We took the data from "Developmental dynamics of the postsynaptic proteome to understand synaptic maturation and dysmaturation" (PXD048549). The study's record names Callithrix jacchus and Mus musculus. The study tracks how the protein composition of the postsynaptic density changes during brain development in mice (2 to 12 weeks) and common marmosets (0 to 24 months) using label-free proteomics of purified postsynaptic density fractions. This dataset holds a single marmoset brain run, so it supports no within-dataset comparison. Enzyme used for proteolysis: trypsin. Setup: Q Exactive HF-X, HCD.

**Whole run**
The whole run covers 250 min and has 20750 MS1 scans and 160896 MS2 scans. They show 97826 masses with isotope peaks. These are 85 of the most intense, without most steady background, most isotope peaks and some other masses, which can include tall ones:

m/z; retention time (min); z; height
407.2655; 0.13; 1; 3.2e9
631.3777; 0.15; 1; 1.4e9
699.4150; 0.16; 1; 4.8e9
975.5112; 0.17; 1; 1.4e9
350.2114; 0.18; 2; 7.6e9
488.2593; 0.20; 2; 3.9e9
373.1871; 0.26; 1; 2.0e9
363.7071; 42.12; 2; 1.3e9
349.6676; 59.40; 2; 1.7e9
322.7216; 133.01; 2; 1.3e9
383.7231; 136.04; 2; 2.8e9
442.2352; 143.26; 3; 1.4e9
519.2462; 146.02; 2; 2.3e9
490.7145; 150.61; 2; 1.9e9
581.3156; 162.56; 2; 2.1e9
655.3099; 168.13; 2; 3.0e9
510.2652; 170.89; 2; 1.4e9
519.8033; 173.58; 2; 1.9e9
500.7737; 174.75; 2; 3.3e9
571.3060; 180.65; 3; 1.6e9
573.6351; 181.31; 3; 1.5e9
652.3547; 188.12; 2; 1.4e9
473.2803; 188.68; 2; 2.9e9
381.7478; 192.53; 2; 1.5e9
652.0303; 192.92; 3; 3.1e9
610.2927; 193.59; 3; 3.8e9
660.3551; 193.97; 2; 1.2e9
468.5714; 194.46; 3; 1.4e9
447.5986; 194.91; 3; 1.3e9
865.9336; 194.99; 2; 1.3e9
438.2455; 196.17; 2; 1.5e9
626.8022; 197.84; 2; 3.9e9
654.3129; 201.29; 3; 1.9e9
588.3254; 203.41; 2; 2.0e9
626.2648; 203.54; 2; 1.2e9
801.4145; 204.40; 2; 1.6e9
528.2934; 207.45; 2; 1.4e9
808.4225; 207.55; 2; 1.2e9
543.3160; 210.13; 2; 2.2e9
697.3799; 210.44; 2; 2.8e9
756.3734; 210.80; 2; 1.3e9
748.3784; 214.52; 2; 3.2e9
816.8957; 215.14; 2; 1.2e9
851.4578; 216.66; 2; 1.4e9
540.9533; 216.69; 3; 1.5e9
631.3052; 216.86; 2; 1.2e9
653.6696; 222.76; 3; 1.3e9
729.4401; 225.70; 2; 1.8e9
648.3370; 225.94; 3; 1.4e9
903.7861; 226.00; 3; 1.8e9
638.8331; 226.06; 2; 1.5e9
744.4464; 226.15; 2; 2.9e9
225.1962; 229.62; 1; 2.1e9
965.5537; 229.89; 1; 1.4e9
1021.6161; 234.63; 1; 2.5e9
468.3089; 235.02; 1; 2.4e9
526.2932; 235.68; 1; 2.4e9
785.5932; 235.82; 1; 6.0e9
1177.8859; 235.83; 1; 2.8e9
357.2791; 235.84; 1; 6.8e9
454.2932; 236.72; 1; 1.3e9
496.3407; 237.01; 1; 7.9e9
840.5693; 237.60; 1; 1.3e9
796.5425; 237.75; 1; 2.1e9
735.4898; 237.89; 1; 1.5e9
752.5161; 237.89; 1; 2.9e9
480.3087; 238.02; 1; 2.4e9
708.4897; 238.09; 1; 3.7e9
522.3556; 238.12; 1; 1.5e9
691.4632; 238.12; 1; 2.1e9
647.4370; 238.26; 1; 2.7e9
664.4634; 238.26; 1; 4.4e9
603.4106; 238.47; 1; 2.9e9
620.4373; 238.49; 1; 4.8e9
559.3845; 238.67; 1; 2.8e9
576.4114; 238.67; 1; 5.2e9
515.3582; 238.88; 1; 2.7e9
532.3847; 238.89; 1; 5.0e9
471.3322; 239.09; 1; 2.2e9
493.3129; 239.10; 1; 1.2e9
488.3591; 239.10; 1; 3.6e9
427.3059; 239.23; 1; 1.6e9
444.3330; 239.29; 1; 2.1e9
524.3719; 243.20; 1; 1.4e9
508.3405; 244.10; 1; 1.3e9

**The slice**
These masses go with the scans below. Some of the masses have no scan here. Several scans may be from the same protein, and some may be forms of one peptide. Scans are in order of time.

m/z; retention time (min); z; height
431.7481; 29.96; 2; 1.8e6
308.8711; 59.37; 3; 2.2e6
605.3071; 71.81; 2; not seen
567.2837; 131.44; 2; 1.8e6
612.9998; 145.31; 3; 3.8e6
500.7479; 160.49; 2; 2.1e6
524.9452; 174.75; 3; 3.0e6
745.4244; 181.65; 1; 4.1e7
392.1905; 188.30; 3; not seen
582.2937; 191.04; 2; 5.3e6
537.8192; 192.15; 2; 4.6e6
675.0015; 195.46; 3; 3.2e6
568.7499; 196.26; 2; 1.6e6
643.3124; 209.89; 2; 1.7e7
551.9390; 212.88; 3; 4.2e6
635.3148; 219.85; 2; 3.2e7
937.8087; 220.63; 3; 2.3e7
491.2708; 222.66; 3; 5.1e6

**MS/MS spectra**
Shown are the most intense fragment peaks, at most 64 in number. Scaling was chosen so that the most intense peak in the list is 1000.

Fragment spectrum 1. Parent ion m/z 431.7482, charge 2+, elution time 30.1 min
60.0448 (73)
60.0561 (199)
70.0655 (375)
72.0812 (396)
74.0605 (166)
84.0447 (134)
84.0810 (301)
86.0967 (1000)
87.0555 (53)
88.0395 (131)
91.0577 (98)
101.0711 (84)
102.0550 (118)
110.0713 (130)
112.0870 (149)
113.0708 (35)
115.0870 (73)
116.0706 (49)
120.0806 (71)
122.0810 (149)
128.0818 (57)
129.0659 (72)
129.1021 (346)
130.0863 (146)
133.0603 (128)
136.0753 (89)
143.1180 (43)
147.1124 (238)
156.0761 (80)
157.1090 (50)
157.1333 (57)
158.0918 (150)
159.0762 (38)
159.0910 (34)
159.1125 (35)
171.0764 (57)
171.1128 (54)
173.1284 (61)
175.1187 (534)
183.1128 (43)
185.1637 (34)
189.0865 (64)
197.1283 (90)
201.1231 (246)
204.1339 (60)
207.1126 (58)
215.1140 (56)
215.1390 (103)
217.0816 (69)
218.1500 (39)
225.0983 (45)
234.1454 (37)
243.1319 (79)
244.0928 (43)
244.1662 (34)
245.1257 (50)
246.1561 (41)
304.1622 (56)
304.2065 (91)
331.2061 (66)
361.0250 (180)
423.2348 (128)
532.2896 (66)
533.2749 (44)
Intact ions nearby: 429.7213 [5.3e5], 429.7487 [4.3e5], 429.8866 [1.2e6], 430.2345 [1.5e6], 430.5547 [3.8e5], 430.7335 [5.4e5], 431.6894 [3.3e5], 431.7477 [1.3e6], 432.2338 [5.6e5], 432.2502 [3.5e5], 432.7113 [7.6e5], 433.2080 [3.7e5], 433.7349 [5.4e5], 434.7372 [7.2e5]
ID: RFVEVGR
Estimated confidence: 0.70
Alternative assignments: none found
Marked peaks:
m/z 175.1187: y1
m/z 331.2061: y3
m/z 532.2896: b4
m/z 157.1090: y1-H2O
m/z 158.0918: y1-NH3
m/z 215.1140: y2-NH3
m/z 423.2348: parent-NH3^2
m/z 72.0812: imm(V)
m/z 84.0447: imm(E-H2O)
m/z 102.0550: imm(E)
m/z 112.0870: imm(R-NH3)
m/z 120.0806: imm(F)

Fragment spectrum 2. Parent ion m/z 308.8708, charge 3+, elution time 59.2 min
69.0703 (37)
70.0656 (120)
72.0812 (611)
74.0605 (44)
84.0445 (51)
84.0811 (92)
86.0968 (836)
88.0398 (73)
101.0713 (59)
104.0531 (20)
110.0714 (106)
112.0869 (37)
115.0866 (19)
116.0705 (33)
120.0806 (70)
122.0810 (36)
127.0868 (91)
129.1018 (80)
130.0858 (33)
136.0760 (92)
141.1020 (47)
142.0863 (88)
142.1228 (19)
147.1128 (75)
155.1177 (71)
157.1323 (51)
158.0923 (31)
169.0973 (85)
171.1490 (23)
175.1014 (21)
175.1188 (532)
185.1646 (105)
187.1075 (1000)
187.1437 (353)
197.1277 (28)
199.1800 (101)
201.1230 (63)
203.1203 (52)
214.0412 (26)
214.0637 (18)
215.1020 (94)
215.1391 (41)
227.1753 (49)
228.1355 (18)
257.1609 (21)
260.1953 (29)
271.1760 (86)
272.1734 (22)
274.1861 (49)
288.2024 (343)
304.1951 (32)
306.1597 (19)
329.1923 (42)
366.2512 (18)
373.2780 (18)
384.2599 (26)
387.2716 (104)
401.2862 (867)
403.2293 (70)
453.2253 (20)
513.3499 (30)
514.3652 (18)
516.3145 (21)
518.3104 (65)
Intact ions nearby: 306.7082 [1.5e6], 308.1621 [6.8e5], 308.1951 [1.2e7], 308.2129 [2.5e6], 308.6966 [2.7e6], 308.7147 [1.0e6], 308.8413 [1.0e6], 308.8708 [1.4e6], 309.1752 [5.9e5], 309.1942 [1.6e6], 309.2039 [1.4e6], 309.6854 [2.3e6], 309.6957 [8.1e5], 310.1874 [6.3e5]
ID: no peptide assigned

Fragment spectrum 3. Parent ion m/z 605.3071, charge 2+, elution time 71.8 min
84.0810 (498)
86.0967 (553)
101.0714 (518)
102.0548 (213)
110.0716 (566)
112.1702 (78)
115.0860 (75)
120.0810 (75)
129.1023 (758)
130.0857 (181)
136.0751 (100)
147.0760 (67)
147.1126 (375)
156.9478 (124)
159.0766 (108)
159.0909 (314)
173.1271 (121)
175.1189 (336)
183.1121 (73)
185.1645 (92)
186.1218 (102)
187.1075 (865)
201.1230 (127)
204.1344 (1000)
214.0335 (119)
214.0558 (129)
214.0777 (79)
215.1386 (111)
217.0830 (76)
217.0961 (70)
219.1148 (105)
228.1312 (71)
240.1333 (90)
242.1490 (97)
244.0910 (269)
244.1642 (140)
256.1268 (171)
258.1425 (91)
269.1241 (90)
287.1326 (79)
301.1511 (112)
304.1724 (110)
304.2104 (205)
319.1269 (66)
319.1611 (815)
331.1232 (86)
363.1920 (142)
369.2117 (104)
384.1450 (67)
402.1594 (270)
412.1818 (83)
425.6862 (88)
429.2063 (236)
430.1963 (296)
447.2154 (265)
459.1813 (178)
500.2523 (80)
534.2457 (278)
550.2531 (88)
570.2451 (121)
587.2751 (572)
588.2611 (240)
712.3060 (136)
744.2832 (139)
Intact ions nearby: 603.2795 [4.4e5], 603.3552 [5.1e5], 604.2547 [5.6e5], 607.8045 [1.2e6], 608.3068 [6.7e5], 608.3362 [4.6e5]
ID: unassigned

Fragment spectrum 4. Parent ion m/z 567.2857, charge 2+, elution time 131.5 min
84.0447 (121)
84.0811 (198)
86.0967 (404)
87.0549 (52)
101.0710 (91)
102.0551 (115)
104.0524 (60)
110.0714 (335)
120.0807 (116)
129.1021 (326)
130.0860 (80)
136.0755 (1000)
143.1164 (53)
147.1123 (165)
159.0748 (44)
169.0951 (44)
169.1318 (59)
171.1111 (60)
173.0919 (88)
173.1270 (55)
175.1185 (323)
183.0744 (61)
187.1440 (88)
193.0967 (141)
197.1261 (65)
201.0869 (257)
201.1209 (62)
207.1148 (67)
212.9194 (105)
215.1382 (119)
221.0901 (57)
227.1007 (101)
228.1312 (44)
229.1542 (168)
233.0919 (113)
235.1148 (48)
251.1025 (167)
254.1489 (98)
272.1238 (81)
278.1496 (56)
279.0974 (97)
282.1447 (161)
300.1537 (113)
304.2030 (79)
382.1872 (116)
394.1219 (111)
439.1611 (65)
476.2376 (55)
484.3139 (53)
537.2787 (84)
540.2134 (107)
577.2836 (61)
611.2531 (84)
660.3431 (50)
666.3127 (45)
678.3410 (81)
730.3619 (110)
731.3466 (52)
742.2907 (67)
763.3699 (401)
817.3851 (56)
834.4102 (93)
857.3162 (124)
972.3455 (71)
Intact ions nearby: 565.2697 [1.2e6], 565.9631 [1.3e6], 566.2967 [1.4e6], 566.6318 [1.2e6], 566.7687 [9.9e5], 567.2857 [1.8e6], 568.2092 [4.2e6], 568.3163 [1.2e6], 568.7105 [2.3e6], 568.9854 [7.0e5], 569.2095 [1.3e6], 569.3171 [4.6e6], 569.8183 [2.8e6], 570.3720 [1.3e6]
ID: EAVAPEFTNR
Estimated confidence: 0.99
Alternative assignments: none found
Marked peaks:
m/z 175.1185: y1
m/z 537.2787: y4
m/z 666.3127: y5
m/z 763.3699: y6
m/z 382.1872: y6^2
m/z 834.4102: y7
m/z 201.0869: b2
m/z 300.1537: b3
m/z 817.3851: y7-NH3
m/z 183.0744: b2-H2O
m/z 282.1447: b3-H2O
m/z 102.0551: a1
m/z 173.0919: a2
m/z 84.0447: imm(E-H2O)
m/z 87.0549: imm(N)
m/z 120.0807: imm(F)
Further peaks fit a co-eluting peptide: YDDMATC[Carboxymethyl]MK/2 at m/z 568.21, with y1 147.1123, b2 279.0974, b3 394.1219, y4 540.2134, y5 611.2531, y6 742.2907, y7 857.3162, y8 972.3455

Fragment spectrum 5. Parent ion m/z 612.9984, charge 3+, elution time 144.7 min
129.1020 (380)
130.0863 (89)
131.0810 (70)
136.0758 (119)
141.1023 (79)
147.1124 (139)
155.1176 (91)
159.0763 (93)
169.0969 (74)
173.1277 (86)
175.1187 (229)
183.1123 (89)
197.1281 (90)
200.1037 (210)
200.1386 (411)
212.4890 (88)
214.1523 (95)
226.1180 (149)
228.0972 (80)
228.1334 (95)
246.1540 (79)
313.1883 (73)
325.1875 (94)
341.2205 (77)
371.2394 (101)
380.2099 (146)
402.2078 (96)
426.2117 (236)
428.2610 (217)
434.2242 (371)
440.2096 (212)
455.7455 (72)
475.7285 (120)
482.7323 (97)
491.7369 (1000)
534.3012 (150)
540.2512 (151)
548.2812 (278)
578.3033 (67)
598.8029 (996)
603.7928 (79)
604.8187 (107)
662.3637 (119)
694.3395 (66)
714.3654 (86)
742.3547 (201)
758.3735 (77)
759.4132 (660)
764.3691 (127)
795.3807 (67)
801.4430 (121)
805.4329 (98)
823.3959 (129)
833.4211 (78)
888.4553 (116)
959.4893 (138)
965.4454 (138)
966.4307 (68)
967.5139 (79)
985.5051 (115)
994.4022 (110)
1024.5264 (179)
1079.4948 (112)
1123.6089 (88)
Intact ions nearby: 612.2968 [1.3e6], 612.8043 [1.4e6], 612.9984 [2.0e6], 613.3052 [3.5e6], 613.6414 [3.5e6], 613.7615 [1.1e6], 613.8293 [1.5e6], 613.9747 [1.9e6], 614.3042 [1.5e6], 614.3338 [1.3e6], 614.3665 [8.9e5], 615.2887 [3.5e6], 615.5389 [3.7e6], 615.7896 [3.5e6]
ID: NISSAQIVGPGPKPDASAK
Estimated confidence: 0.90
Alternative assignments: none found
Marked peaks:
m/z 147.1124: y1
m/z 1123.6089: y12
m/z 805.4329: y17^2
m/z 228.1334: b2
m/z 714.3654: b7
m/z 967.5139: b10
m/z 1024.5264: b11
m/z 129.1020: y1-H2O
m/z 130.0863: y1-NH3
m/z 200.1386: a2
Further peaks fit a co-eluting peptide: MDERPIHAEPQYPVR/3 at m/z 613.30, with y1 175.1187, y3 371.2394, y4 534.3012, y5 662.3637, b6 742.3547, y6 759.4132, y7 888.4553, y8 959.4893, b9 1079.4948

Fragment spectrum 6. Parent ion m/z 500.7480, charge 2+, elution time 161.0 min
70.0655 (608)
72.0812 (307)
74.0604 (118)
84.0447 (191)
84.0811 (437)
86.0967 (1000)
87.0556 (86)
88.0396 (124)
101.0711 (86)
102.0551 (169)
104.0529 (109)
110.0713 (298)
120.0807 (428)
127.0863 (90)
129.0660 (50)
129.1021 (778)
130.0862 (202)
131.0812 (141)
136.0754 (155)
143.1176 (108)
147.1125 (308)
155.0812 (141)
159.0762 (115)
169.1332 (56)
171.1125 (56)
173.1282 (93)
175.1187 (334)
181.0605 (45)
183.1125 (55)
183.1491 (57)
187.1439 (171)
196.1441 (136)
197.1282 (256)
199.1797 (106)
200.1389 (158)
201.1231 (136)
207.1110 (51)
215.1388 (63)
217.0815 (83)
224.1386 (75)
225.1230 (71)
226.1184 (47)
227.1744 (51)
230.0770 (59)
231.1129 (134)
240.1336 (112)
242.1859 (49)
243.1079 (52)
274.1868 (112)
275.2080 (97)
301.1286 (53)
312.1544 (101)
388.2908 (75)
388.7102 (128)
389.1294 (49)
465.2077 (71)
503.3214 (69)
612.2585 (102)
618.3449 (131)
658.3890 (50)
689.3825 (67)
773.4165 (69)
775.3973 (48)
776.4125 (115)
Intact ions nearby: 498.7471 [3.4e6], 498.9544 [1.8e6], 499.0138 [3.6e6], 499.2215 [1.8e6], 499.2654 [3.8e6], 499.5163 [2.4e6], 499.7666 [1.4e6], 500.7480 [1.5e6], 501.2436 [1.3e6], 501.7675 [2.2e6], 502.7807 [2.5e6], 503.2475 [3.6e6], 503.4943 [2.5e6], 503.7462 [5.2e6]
ID: no peptide assigned

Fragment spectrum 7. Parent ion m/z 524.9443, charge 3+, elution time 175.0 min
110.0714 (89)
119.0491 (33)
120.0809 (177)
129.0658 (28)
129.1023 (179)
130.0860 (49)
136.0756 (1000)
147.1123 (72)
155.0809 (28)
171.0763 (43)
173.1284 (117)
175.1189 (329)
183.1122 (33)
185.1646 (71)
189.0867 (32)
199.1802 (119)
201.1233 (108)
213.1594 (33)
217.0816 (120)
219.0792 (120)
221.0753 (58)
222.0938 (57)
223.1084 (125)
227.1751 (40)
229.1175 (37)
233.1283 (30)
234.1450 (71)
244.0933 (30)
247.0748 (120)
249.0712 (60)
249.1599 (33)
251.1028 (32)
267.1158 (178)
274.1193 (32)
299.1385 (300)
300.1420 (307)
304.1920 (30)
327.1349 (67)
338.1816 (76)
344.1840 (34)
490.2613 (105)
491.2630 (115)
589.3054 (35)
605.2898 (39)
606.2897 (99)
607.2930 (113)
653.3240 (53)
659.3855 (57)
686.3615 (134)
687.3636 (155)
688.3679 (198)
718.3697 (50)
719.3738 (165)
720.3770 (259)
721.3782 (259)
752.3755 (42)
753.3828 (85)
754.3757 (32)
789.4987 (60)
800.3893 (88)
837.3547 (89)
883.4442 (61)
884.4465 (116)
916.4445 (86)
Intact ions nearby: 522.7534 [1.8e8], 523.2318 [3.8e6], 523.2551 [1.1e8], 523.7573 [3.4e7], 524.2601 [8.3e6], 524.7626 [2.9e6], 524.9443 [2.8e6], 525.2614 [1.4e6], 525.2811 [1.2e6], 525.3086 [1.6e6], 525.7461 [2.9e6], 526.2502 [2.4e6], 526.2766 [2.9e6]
ID: ISEVEDQLNEIKR
Estimated confidence: 0.65
Alternative assignments: none found
Marked peaks:
m/z 175.1189: y1
m/z 659.3855: y5
m/z 201.1233: b2
m/z 721.3782: y12-H2O^2
m/z 183.1122: b2-H2O
m/z 173.1284: a2

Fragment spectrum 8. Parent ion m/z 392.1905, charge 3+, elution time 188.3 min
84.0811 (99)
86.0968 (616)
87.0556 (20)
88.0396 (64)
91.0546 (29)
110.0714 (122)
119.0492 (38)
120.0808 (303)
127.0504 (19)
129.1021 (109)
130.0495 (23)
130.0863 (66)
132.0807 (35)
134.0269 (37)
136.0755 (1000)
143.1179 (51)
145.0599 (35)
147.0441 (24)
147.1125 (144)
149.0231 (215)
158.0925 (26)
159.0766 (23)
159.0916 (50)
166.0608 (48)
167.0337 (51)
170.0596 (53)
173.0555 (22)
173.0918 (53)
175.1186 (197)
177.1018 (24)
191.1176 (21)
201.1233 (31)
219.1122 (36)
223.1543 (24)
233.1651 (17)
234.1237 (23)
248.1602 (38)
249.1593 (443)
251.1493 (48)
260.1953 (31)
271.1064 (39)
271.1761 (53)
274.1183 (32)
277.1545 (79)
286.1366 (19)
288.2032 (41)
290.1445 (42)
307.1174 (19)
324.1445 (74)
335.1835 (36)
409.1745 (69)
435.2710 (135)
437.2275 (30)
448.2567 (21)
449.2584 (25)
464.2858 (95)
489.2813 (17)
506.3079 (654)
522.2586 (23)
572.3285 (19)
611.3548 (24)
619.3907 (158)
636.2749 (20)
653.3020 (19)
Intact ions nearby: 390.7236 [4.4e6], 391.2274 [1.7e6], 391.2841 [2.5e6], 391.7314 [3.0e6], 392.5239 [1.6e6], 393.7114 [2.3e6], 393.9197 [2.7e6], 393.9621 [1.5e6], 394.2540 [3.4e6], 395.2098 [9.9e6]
ID: WHLTDLC[Carboxymethyl]TK
Estimated confidence: 0.99
Alternative assignments: none found
Marked peaks:
m/z 147.1125: y1
m/z 248.1602: y2
m/z 409.1745: y3
m/z 522.2586: y4
m/z 324.1445: b2
m/z 437.2275: b3
m/z 653.3020: b5
m/z 129.1021: y1-H2O
m/z 130.0863: y1-NH3
m/z 84.0811: imm(K-NH3)
m/z 86.0968: imm(L/I)
m/z 88.0396: imm(D)
m/z 110.0714: imm(H)
m/z 159.0916: imm(W)

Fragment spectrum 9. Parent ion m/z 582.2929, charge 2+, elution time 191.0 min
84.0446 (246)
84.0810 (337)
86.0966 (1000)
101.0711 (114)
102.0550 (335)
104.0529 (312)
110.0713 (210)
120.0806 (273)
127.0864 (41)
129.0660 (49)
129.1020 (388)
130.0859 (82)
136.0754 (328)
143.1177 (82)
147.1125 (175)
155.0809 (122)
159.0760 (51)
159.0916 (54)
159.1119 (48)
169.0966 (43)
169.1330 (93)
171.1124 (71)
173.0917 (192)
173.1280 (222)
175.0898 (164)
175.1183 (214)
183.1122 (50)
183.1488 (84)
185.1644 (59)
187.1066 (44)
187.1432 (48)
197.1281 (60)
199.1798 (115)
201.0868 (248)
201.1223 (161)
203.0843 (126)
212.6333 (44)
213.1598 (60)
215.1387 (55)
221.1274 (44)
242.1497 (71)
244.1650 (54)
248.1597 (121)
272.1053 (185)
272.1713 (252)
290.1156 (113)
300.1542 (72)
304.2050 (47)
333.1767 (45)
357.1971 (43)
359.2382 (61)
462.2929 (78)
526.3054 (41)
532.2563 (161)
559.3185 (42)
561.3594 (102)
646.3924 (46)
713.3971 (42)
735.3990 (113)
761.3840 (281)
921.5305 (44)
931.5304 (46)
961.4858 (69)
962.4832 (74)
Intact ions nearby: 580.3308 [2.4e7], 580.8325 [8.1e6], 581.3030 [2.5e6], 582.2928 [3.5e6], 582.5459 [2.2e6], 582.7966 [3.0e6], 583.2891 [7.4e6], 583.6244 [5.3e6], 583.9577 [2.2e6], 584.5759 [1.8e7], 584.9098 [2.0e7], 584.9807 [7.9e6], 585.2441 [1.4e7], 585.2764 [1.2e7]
ID: MASIPSMIGEK
Estimated confidence: 0.99
Alternative assignments: none found
Marked peaks:
m/z 147.1125: y1
m/z 333.1767: y3
m/z 761.3840: y7
m/z 203.0843: b2
m/z 290.1156: b3
m/z 129.1020: y1-H2O
m/z 130.0859: y1-NH3
m/z 272.1053: b3-H2O
m/z 175.0898: a2
m/z 300.1542: int(IGE)
m/z 84.0446: imm(E-H2O)
m/z 84.0810: imm(K-NH3)
m/z 86.0966: imm(L/I)
m/z 102.0550: imm(E)
m/z 104.0529: imm(M)

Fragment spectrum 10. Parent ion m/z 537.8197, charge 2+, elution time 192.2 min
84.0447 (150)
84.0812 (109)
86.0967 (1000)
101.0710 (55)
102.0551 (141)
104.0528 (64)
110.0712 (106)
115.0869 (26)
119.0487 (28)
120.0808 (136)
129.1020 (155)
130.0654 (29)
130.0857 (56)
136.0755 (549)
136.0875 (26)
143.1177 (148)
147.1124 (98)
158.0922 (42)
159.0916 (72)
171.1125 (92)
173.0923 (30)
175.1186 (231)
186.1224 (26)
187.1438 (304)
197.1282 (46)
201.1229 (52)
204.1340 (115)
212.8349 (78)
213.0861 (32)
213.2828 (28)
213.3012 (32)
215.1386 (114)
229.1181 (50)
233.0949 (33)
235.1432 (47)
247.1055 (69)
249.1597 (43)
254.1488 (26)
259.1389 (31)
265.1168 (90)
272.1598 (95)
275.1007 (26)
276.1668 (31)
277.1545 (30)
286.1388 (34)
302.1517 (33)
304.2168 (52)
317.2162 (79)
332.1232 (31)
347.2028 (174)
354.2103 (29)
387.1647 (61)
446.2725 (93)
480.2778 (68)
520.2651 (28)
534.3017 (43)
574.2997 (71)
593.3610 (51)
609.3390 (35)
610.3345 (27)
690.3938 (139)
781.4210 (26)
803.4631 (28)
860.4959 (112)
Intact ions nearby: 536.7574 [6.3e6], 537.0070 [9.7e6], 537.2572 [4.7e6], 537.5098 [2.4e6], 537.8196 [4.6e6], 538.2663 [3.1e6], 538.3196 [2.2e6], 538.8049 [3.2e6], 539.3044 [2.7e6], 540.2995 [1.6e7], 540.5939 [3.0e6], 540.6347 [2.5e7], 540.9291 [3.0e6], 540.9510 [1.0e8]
ID: TLGIGVYPVR
Estimated confidence: 0.99
Alternative assignments: none found
Marked peaks:
m/z 175.1186: y1
m/z 534.3017: y4
m/z 690.3938: y6
m/z 860.4959: y8
m/z 215.1386: b2
m/z 272.1598: b3
m/z 158.0922: y1-NH3
m/z 354.2103: y3-NH3
m/z 197.1282: b2-H2O
m/z 254.1488: b3-H2O
m/z 187.1438: a2
m/z 143.1177: int(LG-CO)
m/z 171.1125: int(LG)
m/z 86.0967: imm(L/I)
m/z 136.0755: imm(Y)
Further peaks fit a co-eluting peptide: EYGMIYLGK/2 at m/z 537.27, with y1 147.1124, y2 204.1340, y3 317.2162, y4 480.2778, y5 593.3610, y7 781.4210

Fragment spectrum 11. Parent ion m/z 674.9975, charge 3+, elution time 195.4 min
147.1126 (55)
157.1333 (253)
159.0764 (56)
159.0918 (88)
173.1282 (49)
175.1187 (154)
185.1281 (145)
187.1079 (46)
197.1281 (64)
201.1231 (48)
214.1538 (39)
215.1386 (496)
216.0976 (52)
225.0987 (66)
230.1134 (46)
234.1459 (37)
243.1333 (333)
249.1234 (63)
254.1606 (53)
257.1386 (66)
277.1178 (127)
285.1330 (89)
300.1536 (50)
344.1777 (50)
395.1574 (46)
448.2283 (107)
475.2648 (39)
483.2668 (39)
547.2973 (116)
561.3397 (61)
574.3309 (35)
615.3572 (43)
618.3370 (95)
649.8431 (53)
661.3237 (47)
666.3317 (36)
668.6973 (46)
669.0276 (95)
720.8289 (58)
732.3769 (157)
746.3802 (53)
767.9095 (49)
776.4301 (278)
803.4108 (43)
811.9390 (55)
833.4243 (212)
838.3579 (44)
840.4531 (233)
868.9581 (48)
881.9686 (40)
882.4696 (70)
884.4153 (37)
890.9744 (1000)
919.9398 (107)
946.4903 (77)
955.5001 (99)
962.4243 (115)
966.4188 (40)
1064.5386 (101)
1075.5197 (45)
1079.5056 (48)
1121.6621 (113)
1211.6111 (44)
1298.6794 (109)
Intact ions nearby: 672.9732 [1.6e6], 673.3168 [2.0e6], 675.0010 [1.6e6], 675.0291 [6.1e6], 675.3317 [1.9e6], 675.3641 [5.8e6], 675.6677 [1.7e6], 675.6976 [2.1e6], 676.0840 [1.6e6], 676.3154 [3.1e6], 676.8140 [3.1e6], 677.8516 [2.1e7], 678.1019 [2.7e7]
ID: ALADLVHSHIQSNELC[Carboxymethyl]SK
Estimated confidence: 0.90
Alternative assignments: none found
Marked peaks:
m/z 147.1126: y1
m/z 234.1459: y2
m/z 395.1574: y3
m/z 838.3579: y7
m/z 966.4188: y8
m/z 1079.5056: y9
m/z 720.8289: y12^2
m/z 884.4153: y15^2
m/z 919.9398: y16^2
m/z 185.1281: b2
m/z 157.1333: a2
Further peaks fit a co-eluting peptide: LETGAPRPPATVTNAVSWR/3 at m/z 675.03, with y1 175.1187, b2 243.1333, y3 448.2283, y4 547.2973, y5 618.3370, y6 732.3769, y7 833.4243, y12 1298.6794

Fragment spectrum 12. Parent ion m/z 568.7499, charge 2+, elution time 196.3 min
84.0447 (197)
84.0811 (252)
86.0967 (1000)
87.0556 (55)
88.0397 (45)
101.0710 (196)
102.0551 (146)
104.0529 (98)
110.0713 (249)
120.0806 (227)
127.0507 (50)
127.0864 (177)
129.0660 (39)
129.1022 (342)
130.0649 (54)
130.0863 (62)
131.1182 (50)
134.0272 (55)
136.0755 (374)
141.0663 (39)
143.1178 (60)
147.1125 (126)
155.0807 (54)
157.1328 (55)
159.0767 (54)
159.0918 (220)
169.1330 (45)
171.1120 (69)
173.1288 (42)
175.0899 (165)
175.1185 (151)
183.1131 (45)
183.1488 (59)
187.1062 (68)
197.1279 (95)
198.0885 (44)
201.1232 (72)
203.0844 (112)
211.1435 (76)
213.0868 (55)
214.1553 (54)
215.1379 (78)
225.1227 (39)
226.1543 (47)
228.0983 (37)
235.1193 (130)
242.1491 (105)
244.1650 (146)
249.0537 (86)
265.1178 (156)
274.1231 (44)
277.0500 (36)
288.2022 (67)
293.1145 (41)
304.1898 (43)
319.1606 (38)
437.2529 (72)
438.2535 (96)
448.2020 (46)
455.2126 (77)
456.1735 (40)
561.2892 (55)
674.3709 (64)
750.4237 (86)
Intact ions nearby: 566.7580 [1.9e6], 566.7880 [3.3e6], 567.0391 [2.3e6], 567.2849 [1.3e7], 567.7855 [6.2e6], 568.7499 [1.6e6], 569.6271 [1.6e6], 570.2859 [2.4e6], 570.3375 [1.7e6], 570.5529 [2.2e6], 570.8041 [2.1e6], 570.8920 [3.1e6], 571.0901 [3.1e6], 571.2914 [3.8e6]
ID: DC[Carboxymethyl]WLIEGDK
Estimated confidence: 0.90
Alternative assignments: none found
Marked peaks:
m/z 147.1125: y1
m/z 319.1606: y3
m/z 448.2020: y4
m/z 561.2892: y5
m/z 674.3709: y6
m/z 277.0500: b2
m/z 129.1022: y1-H2O
m/z 130.0863: y1-NH3
m/z 88.0397: a1
m/z 249.0537: a2
m/z 84.0447: imm(E-H2O)
m/z 84.0811: imm(K-NH3)
m/z 86.0967: imm(L/I)
m/z 102.0551: imm(E)
m/z 159.0918: imm(W)

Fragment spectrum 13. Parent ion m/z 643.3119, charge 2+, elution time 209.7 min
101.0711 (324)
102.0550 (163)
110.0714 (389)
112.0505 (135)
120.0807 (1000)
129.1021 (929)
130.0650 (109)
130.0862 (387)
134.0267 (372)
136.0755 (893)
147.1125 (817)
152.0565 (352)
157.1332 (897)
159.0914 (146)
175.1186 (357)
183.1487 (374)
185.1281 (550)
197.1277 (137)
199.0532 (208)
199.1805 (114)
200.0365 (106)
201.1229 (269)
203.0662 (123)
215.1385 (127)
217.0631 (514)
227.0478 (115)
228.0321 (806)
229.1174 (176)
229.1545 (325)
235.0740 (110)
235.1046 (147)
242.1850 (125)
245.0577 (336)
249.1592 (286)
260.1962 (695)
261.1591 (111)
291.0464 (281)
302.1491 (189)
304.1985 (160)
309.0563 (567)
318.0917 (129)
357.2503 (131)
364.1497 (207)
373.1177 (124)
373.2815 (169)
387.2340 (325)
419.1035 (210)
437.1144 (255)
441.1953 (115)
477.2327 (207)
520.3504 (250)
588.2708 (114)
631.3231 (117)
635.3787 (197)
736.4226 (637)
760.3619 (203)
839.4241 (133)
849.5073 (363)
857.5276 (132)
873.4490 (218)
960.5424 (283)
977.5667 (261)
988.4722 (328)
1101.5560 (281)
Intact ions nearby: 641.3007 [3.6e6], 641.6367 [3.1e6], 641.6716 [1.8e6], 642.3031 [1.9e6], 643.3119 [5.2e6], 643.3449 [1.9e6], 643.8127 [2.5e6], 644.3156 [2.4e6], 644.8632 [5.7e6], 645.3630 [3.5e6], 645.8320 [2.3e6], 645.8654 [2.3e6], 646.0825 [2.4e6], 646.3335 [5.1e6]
ID: C[Carboxymethyl]M[Oxidation]QLTDFILK
Estimated confidence: 0.99
Alternative assignments: none found
Marked peaks:
m/z 147.1125: y1
m/z 260.1962: y2
m/z 373.2815: y3
m/z 520.3504: y4
m/z 635.3787: y5
m/z 736.4226: y6
m/z 849.5073: y7
m/z 977.5667: y8
m/z 309.0563: b2
m/z 437.1144: b3
m/z 129.1021: y1-H2O
m/z 130.0862: y1-NH3
m/z 242.1850: y2-H2O
m/z 960.5424: y8-NH3
m/z 245.0577: b2-CH4SO
m/z 291.0464: b2-H2O
m/z 373.1177: b3-CH4SO
m/z 419.1035: b3-H2O
m/z 134.0267: a1
m/z 364.1497: int(TDF)
m/z 477.2327: int(LTDF)
m/z 101.0711: imm(Q)
m/z 120.0807: imm(F)

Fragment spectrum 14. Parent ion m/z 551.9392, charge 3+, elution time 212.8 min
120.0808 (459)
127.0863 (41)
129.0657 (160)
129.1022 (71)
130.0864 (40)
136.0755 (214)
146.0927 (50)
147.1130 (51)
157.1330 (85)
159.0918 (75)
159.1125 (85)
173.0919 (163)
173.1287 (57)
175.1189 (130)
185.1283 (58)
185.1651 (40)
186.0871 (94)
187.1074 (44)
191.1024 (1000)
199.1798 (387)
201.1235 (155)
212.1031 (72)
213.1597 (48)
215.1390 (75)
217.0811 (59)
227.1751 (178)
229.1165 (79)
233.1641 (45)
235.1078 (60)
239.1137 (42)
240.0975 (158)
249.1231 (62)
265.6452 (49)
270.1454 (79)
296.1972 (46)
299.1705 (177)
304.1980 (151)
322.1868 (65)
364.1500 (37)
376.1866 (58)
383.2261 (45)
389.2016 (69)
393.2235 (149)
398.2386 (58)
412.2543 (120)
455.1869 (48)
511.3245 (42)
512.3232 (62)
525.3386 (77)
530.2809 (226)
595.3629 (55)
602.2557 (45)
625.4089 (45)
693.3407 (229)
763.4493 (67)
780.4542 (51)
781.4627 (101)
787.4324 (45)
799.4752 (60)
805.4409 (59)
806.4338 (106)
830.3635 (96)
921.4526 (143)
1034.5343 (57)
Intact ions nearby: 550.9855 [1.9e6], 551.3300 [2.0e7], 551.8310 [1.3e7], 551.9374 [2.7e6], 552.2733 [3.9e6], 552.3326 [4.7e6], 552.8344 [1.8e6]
ID: QQTDFLDIYHAFR
Estimated confidence: 0.99
Alternative assignments: none found
Marked peaks:
m/z 175.1189: y1
m/z 322.1868: y2
m/z 393.2235: y3
m/z 530.2809: y4
m/z 265.6452: y4^2
m/z 693.3407: y5
m/z 806.4338: y6
m/z 921.4526: y7
m/z 1034.5343: y8
m/z 239.1137: b2-H2O
m/z 240.0975: b2-NH3
m/z 455.1869: b4-H2O
m/z 602.2557: b5-H2O
m/z 830.3635: b7-H2O
m/z 364.1500: int(TDF)
m/z 376.1866: int(DFL)
m/z 120.0808: imm(F)
m/z 136.0755: imm(Y)

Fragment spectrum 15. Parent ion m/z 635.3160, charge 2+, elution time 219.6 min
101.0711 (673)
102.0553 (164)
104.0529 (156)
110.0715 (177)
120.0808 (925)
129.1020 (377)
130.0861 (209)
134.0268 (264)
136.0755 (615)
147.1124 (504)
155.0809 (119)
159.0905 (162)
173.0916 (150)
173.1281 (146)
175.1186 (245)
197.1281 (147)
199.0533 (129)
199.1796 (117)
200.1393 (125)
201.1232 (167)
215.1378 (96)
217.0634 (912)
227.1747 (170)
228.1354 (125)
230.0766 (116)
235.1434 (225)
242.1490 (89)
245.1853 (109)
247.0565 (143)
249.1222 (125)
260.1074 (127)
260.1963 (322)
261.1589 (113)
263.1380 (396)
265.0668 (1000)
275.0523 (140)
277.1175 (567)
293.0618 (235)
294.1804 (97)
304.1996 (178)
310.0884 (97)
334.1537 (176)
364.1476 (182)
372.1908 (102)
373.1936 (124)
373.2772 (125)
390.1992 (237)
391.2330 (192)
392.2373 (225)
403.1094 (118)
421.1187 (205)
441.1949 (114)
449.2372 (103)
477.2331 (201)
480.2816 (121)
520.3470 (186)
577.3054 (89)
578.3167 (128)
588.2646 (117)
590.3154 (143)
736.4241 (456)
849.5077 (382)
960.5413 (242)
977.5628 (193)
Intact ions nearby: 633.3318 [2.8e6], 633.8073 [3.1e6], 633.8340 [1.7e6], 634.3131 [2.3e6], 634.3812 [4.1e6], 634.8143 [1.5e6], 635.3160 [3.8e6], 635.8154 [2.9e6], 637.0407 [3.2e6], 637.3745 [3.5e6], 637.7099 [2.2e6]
Compared with scan 13, this peptide measures about 15.99 Da lighter. Shared peaks include that scan's y1, y2, y3, y4, y6, y7 and y8. Moved by the same mass: scan 13's b2 to 293.0618, b3 to 421.1187.
ID: C[Carboxymethyl]MQLTDFILK
Estimated confidence: 0.99
Alternative assignments: none found
Marked peaks:
m/z 147.1124: y1
m/z 260.1963: y2
m/z 373.2772: y3
m/z 520.3470: y4
m/z 736.4241: y6
m/z 849.5077: y7
m/z 977.5628: y8
m/z 293.0618: b2
m/z 421.1187: b3
m/z 129.1020: y1-H2O
m/z 130.0861: y1-NH3
m/z 960.5413: y8-NH3
m/z 480.2816: y8-H2O^2
m/z 275.0523: b2-H2O
m/z 403.1094: b3-H2O
m/z 134.0268: a1
m/z 265.0668: a2
m/z 364.1476: int(TDF)
m/z 477.2331: int(LTDF)
m/z 101.0711: imm(Q)
m/z 104.0529: imm(M)
m/z 120.0808: imm(F)

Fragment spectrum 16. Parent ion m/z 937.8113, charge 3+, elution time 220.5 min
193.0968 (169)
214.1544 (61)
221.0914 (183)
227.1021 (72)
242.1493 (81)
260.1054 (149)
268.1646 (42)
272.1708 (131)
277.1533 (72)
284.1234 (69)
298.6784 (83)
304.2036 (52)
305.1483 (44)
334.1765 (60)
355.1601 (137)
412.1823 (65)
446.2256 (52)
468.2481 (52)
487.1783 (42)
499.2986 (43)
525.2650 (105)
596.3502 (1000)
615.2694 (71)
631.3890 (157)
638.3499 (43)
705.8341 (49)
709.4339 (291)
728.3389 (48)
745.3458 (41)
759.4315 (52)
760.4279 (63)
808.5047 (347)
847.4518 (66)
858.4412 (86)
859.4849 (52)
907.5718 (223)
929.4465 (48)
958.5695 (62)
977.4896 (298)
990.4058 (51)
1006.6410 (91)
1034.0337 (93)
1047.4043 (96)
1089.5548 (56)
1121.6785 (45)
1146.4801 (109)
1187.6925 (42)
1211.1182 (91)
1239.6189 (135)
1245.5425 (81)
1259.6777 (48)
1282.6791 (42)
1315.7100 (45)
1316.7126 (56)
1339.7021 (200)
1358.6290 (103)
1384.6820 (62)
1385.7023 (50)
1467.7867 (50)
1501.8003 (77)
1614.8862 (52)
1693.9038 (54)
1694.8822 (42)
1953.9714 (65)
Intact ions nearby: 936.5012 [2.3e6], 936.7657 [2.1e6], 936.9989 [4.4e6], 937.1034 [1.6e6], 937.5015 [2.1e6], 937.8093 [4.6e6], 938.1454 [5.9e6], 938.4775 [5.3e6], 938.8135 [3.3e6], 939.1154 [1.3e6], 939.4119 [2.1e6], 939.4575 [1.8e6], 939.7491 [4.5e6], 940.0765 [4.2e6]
ID: GYLGPEQLPDC[Carboxymethyl]LKGC[Carboxymethyl]DVVVIPAGVPR
Estimated confidence: 0.99
Alternative assignments: none found
Marked peaks:
m/z 272.1708: y2
m/z 499.2986: y5
m/z 596.3502: y6
m/z 298.6784: y6^2
m/z 709.4339: y7
m/z 808.5047: y8
m/z 907.5718: y9
m/z 1006.6410: y10
m/z 1282.6791: y12
m/z 1339.7021: y13
m/z 1467.7867: y14
m/z 1953.9714: y18
m/z 977.4896: y18^2
m/z 1034.0337: y19^2
m/z 1211.1182: y22^2
m/z 1239.6189: y23^2
m/z 221.0914: b2
m/z 334.1765: b3
m/z 745.3458: b7
m/z 858.4412: b8
m/z 1089.5548: y20-NH3^2
m/z 193.0968: a2
m/z 214.1544: int(QL-CO)
m/z 227.1021: int(PE)
m/z 242.1493: int(QL)
m/z 268.1646: int(LGP)
m/z 277.1533: int(YL)
m/z 284.1234: int(GPE)
m/z 355.1601: int(PEQ)
m/z 412.1823: int(GPEQ)

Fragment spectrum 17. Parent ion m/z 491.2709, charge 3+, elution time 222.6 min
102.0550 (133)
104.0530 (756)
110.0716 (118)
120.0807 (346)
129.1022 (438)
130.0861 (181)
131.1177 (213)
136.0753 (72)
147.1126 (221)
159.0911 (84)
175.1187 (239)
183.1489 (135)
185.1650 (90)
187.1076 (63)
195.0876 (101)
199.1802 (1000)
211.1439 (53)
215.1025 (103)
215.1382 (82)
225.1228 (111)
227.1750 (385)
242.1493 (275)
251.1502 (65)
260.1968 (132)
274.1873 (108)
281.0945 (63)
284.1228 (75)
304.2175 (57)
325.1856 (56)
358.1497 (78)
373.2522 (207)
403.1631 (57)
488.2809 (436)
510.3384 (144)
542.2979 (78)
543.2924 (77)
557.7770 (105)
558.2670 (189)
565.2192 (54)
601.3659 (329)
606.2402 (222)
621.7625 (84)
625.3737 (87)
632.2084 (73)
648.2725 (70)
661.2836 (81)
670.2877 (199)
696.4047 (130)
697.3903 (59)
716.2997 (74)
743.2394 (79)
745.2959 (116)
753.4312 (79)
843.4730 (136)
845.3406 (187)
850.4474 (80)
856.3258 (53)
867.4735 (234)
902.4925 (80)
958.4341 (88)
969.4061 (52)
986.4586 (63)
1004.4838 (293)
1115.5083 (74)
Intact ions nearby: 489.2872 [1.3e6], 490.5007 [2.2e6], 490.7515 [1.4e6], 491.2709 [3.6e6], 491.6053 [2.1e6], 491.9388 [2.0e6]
ID: LLIQC[Carboxymethyl]FADHILK
Estimated confidence: 0.99
Alternative assignments: none found
Marked peaks:
m/z 147.1126: y1
m/z 260.1968: y2
m/z 510.3384: y4
m/z 625.3737: y5
m/z 696.4047: y6
m/z 843.4730: y7
m/z 1004.4838: y8
m/z 227.1750: b2
m/z 129.1022: y1-H2O
m/z 130.0861: y1-NH3
m/z 1115.5083: y9-NH3
m/z 557.7770: y9-H2O^2
m/z 558.2670: y9-NH3^2
m/z 199.1802: a2
m/z 403.1631: int(IQC[Carboxymethyl])
m/z 110.0716: imm(H)
m/z 120.0807: imm(F)

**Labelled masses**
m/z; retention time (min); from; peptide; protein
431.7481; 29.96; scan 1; RFVEVGR (uncertain); RPL14, if the peptide is right
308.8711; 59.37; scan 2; unassigned; -
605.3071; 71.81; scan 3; unassigned; -
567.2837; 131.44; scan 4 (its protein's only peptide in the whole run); EAVAPEFTNR; Mrpl18 (rests on one peptide)
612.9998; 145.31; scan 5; NISSAQIVGPGPKPDASAK; IST1
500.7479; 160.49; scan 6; unassigned; -
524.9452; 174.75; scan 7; ISEVEDQLNEIKR (uncertain); LINE-1 retrotransposable element ORF1 protein (A0A8I3WV64), if the peptide is right
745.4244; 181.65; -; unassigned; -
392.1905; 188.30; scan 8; WHLTDLC[Carboxymethyl]TK; LETMD1
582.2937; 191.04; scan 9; MASIPSMIGEK; ELFN2
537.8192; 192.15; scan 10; TLGIGVYPVR; PITPNM1
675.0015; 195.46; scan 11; ALADLVHSHIQSNELC[Carboxymethyl]SK; FECH
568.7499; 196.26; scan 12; DC[Carboxymethyl]WLIEGDK; ELFN2 (or a close relative)
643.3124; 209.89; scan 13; C[Carboxymethyl]M[Oxidation]QLTDFILK; RPL14
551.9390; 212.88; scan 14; QQTDFLDIYHAFR; LETMD1
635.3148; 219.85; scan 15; C[Carboxymethyl]MQLTDFILK; RPL14
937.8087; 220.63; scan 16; GYLGPEQLPDC[Carboxymethyl]LKGC[Carboxymethyl]DVVVIPAGVPR; MDH2
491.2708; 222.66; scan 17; LLIQC[Carboxymethyl]FADHILK; FECH

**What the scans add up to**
- Scans 8 and 14: 2 peptides of LETM1 domain containing 1 (LETMD1, A0A8I3WTF7). These scans cover residues 188-200 and 225-233 of its 373 residues.
- Scans 9 and 12: 2 peptides of Extracellular leucine rich repeat and fibronectin type III domain containing 2 (ELFN2, U3CWH0). These scans cover residues 23-31 and 470-480 of its 820 residues. 1 of the peptides could also come from a close relative.
- Scans 11 and 17: 2 peptides of Ferrochelatase (FECH, A0A2R8PMK0). These scans cover residues 238-249 and 386-403 of its 429 residues.